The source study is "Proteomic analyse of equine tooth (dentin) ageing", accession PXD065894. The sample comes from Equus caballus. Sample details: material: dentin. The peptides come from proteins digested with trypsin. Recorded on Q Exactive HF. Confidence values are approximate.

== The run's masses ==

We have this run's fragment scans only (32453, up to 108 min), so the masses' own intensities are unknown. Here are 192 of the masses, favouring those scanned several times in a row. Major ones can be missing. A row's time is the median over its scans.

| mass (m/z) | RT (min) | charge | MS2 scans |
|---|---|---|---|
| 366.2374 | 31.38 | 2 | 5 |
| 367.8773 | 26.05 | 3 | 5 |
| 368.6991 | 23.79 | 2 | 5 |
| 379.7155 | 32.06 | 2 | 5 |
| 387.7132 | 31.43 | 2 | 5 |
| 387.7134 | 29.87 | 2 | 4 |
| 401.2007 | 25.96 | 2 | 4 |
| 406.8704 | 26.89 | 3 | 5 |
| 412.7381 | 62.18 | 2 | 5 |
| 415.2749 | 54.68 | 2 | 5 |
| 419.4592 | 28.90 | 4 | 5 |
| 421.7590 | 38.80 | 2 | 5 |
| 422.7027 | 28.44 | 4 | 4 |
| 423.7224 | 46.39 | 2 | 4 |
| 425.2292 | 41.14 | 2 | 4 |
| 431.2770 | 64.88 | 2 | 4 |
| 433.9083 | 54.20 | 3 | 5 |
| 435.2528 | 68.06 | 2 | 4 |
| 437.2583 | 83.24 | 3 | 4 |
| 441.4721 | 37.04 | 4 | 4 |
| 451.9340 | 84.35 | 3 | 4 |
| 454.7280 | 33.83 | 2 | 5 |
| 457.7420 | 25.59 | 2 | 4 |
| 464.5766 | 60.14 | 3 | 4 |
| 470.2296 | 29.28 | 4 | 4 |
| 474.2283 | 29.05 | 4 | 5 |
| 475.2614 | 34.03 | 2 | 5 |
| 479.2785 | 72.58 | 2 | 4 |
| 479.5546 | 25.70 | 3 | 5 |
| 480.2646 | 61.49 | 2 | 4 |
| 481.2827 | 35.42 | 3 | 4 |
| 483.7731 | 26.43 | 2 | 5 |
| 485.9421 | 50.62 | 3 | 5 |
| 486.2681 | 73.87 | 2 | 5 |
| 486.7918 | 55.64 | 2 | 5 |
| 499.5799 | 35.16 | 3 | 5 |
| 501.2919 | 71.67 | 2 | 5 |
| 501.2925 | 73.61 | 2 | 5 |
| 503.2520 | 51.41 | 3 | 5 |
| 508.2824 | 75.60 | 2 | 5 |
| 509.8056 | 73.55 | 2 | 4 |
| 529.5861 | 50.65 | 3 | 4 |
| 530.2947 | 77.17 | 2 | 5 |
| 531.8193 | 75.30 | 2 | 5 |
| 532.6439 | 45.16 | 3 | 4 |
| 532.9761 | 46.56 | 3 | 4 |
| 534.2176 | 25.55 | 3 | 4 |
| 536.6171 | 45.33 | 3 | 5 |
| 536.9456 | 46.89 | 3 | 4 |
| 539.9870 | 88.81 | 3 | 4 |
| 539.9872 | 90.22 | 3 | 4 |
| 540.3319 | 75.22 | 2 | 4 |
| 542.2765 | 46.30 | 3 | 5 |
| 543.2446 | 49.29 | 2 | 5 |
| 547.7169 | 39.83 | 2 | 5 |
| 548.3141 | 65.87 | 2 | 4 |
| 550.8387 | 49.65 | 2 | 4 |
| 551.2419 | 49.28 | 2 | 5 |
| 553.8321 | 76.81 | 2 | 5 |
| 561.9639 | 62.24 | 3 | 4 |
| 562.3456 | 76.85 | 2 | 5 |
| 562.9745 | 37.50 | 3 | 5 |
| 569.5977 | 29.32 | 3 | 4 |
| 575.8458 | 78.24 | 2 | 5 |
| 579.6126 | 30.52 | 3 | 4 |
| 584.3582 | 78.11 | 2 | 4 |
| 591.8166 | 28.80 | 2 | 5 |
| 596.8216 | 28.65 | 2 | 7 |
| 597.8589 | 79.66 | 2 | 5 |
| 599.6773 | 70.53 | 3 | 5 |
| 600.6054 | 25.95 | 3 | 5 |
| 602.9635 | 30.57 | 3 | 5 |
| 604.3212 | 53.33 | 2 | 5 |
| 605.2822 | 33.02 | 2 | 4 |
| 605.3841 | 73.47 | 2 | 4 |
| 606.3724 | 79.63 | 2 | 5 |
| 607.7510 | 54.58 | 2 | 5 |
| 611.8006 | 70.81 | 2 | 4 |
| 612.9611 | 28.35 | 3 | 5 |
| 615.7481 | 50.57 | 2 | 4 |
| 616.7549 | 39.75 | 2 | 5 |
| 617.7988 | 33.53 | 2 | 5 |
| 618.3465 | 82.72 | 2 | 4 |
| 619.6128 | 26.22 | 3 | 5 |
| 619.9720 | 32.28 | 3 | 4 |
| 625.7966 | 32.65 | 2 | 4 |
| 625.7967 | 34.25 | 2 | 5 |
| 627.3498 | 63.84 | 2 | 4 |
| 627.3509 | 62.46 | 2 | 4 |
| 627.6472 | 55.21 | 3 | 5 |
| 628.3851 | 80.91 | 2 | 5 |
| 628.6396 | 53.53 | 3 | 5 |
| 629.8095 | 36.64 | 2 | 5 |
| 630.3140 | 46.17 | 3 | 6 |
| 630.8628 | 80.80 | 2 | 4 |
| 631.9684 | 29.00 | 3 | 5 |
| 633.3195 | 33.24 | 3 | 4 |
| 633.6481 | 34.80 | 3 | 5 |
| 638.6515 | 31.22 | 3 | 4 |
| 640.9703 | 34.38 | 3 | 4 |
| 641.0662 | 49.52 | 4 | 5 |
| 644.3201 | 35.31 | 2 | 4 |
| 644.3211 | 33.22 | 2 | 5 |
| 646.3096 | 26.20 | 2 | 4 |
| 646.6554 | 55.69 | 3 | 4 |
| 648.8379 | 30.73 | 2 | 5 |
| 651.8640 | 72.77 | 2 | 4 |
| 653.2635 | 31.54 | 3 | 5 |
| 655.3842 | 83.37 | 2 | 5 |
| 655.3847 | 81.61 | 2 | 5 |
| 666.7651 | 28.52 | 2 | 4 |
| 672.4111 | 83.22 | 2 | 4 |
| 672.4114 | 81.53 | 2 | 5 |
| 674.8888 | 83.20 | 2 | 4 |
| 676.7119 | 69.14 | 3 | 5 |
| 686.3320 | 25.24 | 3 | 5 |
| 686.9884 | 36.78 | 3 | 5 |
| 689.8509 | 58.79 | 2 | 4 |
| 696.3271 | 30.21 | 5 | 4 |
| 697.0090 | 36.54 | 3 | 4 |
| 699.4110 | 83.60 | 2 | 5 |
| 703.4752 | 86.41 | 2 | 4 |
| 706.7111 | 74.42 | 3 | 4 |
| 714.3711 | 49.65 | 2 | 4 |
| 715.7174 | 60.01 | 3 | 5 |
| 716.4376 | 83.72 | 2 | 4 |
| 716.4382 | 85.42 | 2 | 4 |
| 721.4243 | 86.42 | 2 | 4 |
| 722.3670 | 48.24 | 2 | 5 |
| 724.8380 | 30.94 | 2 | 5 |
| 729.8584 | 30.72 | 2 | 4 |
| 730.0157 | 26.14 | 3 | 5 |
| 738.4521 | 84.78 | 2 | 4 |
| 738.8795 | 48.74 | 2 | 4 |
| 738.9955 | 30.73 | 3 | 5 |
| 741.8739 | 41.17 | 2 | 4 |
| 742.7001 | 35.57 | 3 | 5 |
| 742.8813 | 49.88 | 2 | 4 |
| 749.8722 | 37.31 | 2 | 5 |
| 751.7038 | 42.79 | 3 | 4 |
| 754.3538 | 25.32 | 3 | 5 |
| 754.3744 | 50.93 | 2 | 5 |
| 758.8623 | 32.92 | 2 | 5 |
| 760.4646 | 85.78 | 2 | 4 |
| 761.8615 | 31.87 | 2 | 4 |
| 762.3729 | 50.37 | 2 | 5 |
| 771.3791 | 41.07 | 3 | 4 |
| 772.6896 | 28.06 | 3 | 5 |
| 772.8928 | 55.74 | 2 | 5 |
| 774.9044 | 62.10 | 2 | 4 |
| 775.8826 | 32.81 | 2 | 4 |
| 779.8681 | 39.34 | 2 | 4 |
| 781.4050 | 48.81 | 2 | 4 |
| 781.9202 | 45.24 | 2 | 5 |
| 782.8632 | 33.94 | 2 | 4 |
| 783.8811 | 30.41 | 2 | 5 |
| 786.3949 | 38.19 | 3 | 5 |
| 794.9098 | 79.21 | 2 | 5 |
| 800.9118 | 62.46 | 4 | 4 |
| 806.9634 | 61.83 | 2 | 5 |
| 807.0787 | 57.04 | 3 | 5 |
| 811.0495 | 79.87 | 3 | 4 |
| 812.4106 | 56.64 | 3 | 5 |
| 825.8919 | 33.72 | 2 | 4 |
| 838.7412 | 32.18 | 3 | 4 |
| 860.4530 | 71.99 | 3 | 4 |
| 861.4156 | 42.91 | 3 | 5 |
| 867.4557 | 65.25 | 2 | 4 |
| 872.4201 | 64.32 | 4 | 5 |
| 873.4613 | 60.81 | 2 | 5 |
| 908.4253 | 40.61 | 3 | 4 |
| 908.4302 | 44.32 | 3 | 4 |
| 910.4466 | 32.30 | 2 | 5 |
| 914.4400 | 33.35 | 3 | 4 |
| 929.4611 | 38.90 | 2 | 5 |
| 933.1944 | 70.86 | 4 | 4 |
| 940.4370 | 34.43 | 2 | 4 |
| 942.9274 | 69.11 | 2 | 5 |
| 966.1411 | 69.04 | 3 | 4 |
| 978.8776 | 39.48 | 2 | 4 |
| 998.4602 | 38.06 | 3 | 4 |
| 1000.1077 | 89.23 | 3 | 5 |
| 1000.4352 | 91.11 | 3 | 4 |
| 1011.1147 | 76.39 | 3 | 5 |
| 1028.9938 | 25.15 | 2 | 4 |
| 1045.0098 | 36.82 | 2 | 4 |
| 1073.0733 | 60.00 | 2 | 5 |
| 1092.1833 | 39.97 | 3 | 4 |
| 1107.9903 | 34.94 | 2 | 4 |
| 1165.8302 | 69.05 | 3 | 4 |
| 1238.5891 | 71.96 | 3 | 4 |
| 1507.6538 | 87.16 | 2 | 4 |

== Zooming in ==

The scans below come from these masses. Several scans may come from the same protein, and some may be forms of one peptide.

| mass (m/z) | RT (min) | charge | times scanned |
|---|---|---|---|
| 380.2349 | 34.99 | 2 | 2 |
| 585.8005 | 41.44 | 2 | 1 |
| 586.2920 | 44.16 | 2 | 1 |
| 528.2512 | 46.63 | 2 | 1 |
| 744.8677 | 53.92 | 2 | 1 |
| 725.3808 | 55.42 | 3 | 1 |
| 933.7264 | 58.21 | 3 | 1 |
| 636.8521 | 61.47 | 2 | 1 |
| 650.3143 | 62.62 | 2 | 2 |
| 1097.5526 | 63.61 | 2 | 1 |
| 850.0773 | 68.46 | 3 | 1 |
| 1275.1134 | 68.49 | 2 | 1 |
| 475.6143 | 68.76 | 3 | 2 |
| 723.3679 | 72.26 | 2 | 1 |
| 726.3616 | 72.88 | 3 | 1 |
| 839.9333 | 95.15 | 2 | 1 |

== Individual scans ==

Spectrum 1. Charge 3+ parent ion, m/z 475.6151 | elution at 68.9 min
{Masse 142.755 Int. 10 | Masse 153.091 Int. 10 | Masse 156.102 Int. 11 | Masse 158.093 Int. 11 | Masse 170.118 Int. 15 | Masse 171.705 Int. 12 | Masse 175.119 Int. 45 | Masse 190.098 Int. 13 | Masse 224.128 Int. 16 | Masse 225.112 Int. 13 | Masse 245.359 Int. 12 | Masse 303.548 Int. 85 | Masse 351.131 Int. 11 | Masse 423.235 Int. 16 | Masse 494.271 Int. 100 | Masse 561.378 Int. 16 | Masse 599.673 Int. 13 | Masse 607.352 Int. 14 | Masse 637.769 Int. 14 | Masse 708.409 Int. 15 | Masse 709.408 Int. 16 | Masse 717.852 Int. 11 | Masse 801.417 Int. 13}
Peak labels:
158.093: y1-NH3
175.119: y1
423.235: y3
494.271: y4
607.352: y5
708.409: y6
Proposed peptide: KFSLLQTLATFR [0.90]
From: Phosphate regulating endopeptidase X-linked (PHEX, F6ZQA0)

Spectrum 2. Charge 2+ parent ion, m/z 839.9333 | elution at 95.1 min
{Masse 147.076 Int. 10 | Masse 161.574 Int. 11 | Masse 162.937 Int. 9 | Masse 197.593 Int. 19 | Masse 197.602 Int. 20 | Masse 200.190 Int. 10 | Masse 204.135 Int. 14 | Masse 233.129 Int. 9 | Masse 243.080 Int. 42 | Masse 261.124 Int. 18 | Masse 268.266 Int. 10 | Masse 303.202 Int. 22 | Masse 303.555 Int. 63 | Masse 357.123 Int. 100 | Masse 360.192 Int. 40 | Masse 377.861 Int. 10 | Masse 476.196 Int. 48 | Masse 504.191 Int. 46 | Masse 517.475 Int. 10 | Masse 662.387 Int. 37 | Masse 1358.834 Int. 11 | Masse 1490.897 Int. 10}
Peak labels:
204.135: y2
233.129: int. PY-CO
243.080: b2
261.124: int. PY
303.202: y3
357.123: b3
360.192: int. PYV
476.196: a4
504.191: b4
662.387: y6
Proposed peptide: C(+39.99)VNFIESALPYVVGK [0.40]
From: Phosphate regulating endopeptidase X-linked (PHEX, F6ZQA0), if the peptide is right

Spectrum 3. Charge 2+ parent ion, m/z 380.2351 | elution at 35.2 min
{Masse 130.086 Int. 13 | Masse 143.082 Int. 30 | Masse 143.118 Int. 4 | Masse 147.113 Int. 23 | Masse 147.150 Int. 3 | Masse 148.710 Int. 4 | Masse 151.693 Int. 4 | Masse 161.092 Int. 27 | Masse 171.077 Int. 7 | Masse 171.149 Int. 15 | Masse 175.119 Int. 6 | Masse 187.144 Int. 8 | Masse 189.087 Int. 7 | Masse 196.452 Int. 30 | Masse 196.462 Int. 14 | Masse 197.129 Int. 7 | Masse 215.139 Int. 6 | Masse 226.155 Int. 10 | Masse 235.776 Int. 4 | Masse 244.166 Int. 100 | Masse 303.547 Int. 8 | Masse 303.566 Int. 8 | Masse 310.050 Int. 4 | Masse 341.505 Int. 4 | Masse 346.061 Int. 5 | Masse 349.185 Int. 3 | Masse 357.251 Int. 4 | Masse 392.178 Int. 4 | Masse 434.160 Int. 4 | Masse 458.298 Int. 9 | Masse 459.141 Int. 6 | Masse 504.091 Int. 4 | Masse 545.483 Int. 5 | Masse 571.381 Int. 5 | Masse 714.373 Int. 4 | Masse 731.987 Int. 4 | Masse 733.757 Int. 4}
Peak labels:
130.086: y1-NH3
147.113: y1
161.092: a2
171.077: b2-H2O
187.144: int. TL-CO
189.087: b2
197.129: int. TL-H2O
215.139: int. TL
226.155: y2-H2O
244.166: y2
357.251: y3
458.298: y4
571.381: y5
Proposed peptide: STLTLPK [0.99]
From: Ig-like domain-containing protein (A0A3Q2LJM7)

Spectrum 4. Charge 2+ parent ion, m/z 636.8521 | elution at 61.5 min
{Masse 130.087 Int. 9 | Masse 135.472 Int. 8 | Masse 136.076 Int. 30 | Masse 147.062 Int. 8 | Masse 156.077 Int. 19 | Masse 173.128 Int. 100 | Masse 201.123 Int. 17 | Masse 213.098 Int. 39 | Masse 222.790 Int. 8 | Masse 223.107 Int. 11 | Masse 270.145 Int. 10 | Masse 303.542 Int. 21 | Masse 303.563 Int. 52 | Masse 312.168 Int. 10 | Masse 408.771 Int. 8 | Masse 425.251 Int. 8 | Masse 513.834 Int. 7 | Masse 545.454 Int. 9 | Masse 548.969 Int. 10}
Peak labels:
136.076: immonium Y
156.077: y1
173.128: a2
201.123: b2
213.098: y2
270.145: b3-H2O
312.168: y3
425.251: y4
Proposed peptide: SLSYGAIGVIVGH [0.90]
From: Phosphate regulating endopeptidase X-linked (PHEX, F6ZQA0)

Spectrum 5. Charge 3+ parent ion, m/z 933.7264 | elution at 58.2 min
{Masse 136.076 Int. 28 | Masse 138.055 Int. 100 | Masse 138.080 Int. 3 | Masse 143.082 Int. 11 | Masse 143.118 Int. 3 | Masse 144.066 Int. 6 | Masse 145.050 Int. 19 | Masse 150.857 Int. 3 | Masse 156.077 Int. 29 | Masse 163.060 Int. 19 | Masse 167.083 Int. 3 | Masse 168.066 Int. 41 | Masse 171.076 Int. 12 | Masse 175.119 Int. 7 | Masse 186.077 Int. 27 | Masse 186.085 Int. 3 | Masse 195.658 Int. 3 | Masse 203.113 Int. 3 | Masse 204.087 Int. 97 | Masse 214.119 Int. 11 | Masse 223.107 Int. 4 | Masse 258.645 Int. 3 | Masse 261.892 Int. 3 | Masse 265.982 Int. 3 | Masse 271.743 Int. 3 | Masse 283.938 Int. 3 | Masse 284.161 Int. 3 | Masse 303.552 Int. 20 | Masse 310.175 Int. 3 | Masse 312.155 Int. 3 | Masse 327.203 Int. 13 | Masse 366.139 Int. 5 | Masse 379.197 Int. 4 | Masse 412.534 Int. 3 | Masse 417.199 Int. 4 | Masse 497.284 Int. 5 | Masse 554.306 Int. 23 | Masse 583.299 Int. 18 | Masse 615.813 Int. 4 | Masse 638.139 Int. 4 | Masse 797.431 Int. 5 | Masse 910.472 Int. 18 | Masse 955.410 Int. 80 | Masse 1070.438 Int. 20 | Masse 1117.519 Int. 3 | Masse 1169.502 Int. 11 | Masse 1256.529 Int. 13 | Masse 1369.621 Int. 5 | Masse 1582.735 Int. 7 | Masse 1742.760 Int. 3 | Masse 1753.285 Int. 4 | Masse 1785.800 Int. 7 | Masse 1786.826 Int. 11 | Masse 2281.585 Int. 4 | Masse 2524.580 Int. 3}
Peak labels:
138.055: ox HexNAc fragment
144.066: ox HexNAc fragment
168.066: ox HexNAc-2H2O
175.119: y1
186.077: ox HexNAc-H2O
204.087: ox HexNAc
214.119: b2
310.175: b3-NH3
312.155: int. VDP
327.203: b3
366.139: ox HexHexNAc
583.299: y4
955.410: y7
1070.438: y8
1169.502: y9
1256.529: y10
1369.621: y11
1582.735: Y0
1785.800: Y1
Proposed peptide: VN(+1216.42)LSVDPC(+57.02)DNFFR [0.90]
From: Phosphate regulating endopeptidase X-linked (PHEX, F6ZQA0)

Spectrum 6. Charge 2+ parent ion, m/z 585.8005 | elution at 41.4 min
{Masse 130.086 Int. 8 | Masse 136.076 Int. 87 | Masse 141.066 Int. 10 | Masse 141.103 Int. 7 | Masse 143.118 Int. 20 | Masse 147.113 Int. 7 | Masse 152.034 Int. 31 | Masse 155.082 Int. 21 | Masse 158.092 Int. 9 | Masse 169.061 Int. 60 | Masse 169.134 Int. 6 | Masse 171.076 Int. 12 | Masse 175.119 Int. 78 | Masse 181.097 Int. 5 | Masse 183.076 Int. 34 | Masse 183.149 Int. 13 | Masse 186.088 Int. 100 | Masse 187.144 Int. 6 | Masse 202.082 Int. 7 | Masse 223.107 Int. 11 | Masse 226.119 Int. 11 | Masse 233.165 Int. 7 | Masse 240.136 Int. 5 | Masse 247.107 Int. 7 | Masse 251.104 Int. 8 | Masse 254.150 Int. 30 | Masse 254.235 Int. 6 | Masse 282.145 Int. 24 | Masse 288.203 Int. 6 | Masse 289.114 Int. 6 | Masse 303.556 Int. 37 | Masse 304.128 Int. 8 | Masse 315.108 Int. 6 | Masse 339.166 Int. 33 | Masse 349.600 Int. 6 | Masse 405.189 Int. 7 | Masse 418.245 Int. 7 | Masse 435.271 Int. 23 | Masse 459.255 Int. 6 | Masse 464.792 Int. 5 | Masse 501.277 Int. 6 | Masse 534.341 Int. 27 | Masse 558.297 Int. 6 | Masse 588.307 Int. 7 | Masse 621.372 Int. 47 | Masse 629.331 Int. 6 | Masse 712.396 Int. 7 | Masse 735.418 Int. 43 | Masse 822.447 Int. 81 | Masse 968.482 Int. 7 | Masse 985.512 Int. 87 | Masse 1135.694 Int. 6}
Peak labels:
136.076: immonium Y
158.092: a2
169.061: b2-NH3
175.119: y1
186.088: b2
202.082: int. SN
223.107: int. YS-CO
251.104: int. YS
288.203: y2
289.114: int. SNS
418.245: y3-NH3
435.271: y3
534.341: y4
621.372: y5
735.418: y6
822.447: y7
968.482: y8-NH3
985.512: y8
Proposed peptide: GQYSNSVFIR [0.99]
From: Phosphate regulating endopeptidase X-linked (PHEX, F6ZQA0)

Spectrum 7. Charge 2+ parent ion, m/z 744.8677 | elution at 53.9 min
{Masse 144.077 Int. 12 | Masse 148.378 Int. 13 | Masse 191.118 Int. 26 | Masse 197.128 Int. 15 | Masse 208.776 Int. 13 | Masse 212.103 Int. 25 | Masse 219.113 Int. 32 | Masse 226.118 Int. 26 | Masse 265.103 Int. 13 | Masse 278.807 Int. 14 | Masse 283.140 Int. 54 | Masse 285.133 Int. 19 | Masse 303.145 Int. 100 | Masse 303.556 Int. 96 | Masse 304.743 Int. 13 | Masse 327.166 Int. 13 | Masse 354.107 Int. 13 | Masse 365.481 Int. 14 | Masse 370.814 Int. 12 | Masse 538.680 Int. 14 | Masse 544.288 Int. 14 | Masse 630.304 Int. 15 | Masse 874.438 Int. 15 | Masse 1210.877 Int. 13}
Peak labels: none
Proposed peptide: unknown

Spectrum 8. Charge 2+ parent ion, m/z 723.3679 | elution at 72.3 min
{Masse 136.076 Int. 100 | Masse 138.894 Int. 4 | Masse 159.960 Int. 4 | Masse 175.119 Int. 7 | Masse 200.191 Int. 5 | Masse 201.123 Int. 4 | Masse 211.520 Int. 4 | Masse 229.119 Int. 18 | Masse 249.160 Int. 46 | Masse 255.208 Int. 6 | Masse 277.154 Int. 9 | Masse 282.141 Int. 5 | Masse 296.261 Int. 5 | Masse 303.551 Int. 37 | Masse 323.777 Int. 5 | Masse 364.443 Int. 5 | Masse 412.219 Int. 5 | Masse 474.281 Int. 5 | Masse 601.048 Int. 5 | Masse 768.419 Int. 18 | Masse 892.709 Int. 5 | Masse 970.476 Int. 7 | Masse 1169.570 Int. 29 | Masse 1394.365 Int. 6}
Peak labels:
136.076: immonium Y
175.119: y1
249.160: a2
277.154: b2
474.281: y3
768.419: y5
970.476: y7
1169.570: y9
Proposed peptide: YLAQSDFFWLR [0.99]
From: Phosphate regulating endopeptidase X-linked (PHEX, F6ZQA0)

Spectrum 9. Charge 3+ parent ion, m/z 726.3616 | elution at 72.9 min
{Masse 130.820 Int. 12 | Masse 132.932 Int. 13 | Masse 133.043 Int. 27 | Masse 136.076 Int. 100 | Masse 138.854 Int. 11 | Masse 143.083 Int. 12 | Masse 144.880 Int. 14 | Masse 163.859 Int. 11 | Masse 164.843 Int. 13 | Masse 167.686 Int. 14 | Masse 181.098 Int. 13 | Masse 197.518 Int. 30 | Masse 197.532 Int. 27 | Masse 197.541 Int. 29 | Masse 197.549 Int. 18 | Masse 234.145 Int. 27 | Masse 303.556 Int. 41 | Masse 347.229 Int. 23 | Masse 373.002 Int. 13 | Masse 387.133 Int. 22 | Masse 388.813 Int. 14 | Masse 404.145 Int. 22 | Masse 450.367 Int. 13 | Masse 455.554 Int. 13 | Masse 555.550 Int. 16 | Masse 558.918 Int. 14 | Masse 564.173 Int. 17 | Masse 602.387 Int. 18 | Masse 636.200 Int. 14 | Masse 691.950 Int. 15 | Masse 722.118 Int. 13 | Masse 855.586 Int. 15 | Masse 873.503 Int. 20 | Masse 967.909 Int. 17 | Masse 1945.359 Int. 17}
Peak labels:
133.043: immonium C(cam)
136.076: immonium Y
234.145: y2
347.229: y3
387.133: int. PEC(+57.02)
404.145: b3
564.173: b4
602.387: y6
873.503: y9
Proposed peptide: (-17.03)-QEYC(+57.02)LKPEC(+57.02)IEAAAAILSK [0.90]
From: Phosphate regulating endopeptidase X-linked (PHEX, F6ZQA0)

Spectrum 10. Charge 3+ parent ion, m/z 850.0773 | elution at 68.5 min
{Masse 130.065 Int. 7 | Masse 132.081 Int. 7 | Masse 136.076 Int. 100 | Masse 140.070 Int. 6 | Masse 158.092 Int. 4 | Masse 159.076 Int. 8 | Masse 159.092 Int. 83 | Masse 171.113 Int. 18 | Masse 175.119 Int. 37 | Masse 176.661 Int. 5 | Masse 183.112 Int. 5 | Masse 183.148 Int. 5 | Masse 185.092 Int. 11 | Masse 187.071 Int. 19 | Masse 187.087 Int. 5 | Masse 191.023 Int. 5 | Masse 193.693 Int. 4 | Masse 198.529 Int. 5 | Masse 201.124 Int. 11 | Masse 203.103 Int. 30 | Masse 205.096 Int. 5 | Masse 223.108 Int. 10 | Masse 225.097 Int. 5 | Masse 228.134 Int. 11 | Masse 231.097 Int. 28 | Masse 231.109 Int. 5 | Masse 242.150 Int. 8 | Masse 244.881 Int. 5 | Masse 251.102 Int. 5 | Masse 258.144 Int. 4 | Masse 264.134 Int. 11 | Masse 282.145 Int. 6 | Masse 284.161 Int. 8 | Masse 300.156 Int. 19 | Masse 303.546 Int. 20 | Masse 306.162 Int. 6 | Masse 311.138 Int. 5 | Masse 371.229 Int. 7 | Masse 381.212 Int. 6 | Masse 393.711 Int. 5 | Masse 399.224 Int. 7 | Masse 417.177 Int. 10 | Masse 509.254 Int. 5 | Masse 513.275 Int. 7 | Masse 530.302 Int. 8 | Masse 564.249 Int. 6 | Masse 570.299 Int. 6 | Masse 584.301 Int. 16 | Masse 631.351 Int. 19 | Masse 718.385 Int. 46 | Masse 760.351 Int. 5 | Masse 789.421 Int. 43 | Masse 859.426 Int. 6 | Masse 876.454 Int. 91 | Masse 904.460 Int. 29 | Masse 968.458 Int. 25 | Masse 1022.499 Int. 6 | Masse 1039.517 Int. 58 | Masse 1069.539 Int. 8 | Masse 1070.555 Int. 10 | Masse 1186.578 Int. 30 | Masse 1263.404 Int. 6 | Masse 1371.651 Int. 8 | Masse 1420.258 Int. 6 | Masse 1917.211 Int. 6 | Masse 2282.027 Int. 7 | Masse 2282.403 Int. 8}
Peak labels:
136.076: immonium Y
158.092: y1-NH3
159.076: int. SA
159.092: immonium W
175.119: y1
183.112: int. TV-H2O
201.124: int. TV
203.103: a2
223.108: int. YS-CO
231.097: b2
242.150: int. QI
251.102: int. YS
282.145: int. PTT-H2O
300.156: int. PTT
311.138: int. FY
399.224: int. PTTV
417.177: b3
513.275: y4-NH3
530.302: y4
564.249: b4
584.301: int. PTTVNA
631.351: y5
718.385: y6
789.421: y7
859.426: y8-NH3
876.454: y8
1022.499: y9-NH3
1039.517: y9
1186.578: y10
Proposed peptide: TEWFTNPTTVNAFYSASTNQIR [0.99]
From: Phosphate regulating endopeptidase X-linked (PHEX, F6ZQA0)

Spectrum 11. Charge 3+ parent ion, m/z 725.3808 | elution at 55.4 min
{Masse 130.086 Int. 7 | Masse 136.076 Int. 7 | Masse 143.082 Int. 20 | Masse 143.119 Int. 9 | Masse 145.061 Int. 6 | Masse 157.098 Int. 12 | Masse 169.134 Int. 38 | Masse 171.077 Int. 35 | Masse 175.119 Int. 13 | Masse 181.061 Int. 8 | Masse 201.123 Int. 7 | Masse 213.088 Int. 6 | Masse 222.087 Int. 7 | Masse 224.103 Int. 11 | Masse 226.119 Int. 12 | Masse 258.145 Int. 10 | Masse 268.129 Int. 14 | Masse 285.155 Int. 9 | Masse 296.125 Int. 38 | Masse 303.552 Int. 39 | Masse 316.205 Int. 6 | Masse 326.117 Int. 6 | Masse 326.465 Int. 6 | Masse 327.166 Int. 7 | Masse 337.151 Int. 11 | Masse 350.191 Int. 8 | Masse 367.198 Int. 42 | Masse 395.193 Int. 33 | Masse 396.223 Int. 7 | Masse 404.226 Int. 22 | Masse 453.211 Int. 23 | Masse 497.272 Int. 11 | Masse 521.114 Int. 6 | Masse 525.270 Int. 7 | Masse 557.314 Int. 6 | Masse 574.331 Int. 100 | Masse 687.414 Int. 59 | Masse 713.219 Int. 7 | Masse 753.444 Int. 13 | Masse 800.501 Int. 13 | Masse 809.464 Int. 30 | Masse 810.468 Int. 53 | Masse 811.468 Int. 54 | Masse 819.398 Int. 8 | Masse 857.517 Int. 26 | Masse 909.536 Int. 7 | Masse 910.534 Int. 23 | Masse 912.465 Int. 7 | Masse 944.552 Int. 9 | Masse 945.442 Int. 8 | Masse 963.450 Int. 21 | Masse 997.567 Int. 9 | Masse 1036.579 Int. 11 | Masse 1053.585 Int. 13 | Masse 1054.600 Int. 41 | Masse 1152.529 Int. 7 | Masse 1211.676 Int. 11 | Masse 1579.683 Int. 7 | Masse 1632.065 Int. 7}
Peak labels: none
Proposed peptide: no reliable match

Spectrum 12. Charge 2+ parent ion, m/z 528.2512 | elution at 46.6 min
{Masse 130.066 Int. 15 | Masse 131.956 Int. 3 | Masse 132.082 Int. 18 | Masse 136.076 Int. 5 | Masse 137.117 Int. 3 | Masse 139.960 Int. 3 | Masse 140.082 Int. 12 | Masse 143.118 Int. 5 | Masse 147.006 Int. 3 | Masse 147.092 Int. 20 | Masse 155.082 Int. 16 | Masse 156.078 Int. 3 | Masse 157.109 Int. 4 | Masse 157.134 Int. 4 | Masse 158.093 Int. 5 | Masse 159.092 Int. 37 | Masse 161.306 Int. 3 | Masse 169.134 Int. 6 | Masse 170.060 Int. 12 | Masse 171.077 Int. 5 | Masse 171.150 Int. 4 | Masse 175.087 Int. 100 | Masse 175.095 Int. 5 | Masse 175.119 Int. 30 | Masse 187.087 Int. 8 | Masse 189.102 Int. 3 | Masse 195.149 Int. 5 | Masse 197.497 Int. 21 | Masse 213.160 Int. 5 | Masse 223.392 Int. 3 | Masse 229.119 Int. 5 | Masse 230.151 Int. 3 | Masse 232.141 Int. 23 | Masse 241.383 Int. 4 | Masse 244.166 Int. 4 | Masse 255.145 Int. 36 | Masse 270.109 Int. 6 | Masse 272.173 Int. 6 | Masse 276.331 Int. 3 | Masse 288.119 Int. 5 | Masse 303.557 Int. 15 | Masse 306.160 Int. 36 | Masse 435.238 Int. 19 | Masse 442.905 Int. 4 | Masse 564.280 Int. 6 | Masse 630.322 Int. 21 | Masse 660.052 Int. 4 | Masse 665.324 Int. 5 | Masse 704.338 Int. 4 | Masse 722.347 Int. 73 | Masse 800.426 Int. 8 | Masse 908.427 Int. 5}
Peak labels:
136.076: immonium Y
157.109: y1-H2O
158.093: y1-NH3
159.092: immonium W
175.119: y1
255.145: y2-NH3
270.109: int. GTE-H2O
272.173: y2
288.119: int. GTE
306.160: a2
435.238: y3
564.280: y4
665.324: y5
704.338: y6-H2O
722.347: y6
908.427: y7
Proposed peptide: FWGTEYPR [0.99]
From: Phosphate regulating endopeptidase X-linked (PHEX, F6ZQA0)

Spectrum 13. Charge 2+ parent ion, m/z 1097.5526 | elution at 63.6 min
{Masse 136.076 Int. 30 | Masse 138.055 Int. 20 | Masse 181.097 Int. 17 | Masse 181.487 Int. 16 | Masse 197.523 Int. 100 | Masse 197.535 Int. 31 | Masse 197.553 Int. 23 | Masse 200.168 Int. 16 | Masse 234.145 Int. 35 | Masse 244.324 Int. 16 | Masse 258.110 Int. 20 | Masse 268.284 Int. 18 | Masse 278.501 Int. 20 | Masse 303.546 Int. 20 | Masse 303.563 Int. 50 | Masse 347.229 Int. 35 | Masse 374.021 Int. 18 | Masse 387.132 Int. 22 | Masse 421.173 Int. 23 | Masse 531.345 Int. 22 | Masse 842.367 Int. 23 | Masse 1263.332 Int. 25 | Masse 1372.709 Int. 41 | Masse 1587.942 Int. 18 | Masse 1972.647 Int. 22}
Against scan 9, the neutral mass is about 17.03 Da heavier. Recurring here: scan 9's y2 and y3. Shifted by that mass: that scan's b3 to 421.173.
Peak labels:
136.076: immonium Y
234.145: y2
258.110: b2
347.229: y3
387.132: int. PEC(+57.02)
421.173: b3
531.345: y5
1372.709: y13
Proposed peptide: QEYC(+57.02)LKPEC(+57.02)IEAAAAILSK [0.90]
From: Phosphate regulating endopeptidase X-linked (PHEX, F6ZQA0)

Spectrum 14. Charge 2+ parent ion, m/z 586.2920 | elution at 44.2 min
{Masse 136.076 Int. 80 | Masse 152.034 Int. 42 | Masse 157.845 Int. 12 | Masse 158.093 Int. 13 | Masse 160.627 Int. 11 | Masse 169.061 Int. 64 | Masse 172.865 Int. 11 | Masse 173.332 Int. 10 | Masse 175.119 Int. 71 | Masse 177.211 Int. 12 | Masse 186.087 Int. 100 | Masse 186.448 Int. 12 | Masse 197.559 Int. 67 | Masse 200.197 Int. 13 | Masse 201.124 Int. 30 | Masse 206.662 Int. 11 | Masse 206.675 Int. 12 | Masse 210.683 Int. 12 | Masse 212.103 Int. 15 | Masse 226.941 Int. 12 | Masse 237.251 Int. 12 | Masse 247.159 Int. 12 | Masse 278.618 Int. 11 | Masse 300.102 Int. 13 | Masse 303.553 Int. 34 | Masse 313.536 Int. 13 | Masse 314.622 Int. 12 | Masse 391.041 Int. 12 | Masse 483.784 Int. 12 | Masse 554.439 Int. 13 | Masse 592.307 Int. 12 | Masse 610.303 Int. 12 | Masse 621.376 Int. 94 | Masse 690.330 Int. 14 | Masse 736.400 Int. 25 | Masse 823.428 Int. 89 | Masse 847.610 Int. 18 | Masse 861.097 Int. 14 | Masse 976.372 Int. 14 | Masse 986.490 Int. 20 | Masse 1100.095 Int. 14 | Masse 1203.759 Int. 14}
Against scan 6, the neutral mass is about 0.98 Da heavier. The peaks in common include that scan's b2, y1 and y5. Moved by the same mass: that scan's y6 to 736.400, y7 to 823.428, y8 to 986.490.
Peak labels:
136.076: immonium Y
158.093: a2
169.061: b2-NH3
175.119: y1
186.087: b2
621.376: y5
736.400: y6
823.428: y7
986.490: y8
Proposed peptide: GQYSN(+0.98)SVFIR [0.99]
From: Phosphate regulating endopeptidase X-linked (PHEX, F6ZQA0)

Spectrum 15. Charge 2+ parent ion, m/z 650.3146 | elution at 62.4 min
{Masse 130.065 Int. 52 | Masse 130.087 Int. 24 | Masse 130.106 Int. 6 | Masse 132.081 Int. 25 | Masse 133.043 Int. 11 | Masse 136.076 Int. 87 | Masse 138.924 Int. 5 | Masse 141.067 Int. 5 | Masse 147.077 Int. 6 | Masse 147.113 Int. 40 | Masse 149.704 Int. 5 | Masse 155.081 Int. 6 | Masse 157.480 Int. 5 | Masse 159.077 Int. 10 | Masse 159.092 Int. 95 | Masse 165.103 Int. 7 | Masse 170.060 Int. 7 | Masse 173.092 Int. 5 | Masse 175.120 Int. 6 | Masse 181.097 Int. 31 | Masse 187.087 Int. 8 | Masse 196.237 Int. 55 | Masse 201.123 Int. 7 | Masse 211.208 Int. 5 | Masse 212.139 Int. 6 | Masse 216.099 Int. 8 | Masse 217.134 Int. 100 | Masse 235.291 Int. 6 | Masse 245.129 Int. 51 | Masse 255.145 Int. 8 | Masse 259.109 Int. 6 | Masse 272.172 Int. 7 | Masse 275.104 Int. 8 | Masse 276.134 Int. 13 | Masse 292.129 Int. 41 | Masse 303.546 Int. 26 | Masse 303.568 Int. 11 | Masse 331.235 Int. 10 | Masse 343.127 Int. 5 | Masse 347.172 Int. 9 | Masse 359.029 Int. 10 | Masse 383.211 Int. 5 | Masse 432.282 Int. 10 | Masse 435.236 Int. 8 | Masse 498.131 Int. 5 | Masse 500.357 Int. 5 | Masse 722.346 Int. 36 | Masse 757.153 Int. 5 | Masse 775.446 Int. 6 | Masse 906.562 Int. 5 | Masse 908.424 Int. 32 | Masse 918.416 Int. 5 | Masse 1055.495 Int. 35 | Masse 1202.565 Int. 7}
Relative to scan 12, this peptide measures about 244.13 Da heavier. The peaks in common include that scan's y1, y2, y3, y6 and y7.
Peak labels:
136.076: immonium Y
141.067: int. GT-H2O
159.077: int. GT
159.092: immonium W
175.120: y1
217.134: a2
245.129: b2
255.145: y2-NH3
272.172: y2
435.236: y3
722.346: y6
908.424: y7
1055.495: y8
1202.565: y9
Proposed peptide: PFFWGTEYPR [0.99]
From: Phosphate regulating endopeptidase X-linked (PHEX, F6ZQA0)

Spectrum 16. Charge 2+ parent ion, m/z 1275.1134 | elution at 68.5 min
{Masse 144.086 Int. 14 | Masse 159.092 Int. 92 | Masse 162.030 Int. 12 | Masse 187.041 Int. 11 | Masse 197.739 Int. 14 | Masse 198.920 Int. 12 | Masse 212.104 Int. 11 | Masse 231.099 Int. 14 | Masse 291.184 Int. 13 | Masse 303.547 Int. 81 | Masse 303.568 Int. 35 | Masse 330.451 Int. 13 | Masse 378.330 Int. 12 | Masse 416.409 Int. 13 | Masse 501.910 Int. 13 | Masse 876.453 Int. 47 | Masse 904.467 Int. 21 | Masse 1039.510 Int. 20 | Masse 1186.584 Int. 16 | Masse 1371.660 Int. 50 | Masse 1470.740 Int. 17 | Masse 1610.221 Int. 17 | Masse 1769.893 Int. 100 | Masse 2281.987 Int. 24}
Peak labels:
159.092: immonium W
212.104: int. NP
231.099: b2
876.453: y8
1039.510: y9
1186.584: y10
1371.660: y12
1470.740: y13
1769.893: y16
Proposed peptide: TEWFTNPTTVNAFYSASTNQIR as its M+1 isotope [0.90]
From: Phosphate regulating endopeptidase X-linked (PHEX, F6ZQA0)

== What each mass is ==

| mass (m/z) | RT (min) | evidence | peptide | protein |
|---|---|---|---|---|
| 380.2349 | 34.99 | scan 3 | STLTLPK | Ig-like domain-containing protein (A0A3Q2LJM7) |
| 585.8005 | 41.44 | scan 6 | GQYSNSVFIR | PHEX |
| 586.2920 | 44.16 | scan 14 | GQYSN(+0.98)SVFIR | PHEX |
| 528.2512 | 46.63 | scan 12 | FWGTEYPR | PHEX |
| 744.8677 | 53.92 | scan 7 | no label | - |
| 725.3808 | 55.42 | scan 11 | no label | - |
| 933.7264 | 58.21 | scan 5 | VN(+1216.42)LSVDPC(+57.02)DNFFR | PHEX |
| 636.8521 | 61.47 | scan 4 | SLSYGAIGVIVGH | PHEX |
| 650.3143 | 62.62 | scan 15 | PFFWGTEYPR | PHEX |
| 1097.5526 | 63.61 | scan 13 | QEYC(+57.02)LKPEC(+57.02)IEAAAAILSK | PHEX |
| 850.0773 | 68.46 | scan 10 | TEWFTNPTTVNAFYSASTNQIR | PHEX |
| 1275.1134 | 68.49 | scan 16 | TEWFTNPTTVNAFYSASTNQIR as its M+1 isotope | PHEX |
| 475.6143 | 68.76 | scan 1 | KFSLLQTLATFR | PHEX |
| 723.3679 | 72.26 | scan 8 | YLAQSDFFWLR | PHEX |
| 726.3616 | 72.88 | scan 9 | (-17.03)-QEYC(+57.02)LKPEC(+57.02)IEAAAAILSK | PHEX |
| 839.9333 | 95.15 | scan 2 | C(+39.99)VNFIESALPYVVGK (only a guess) | PHEX, if the peptide is right |

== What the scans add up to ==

- Scans 1, 4, 5, 6, 8, 9, 10, 12, 13, 14, 15 and 16: 9 peptides of Phosphate regulating endopeptidase X-linked (PHEX, F6ZQA0). These scans cover residues 51-82, 184-205, 512-522, 528-549 and 558-580 of its 749 residues. Scan 2 may belong here too.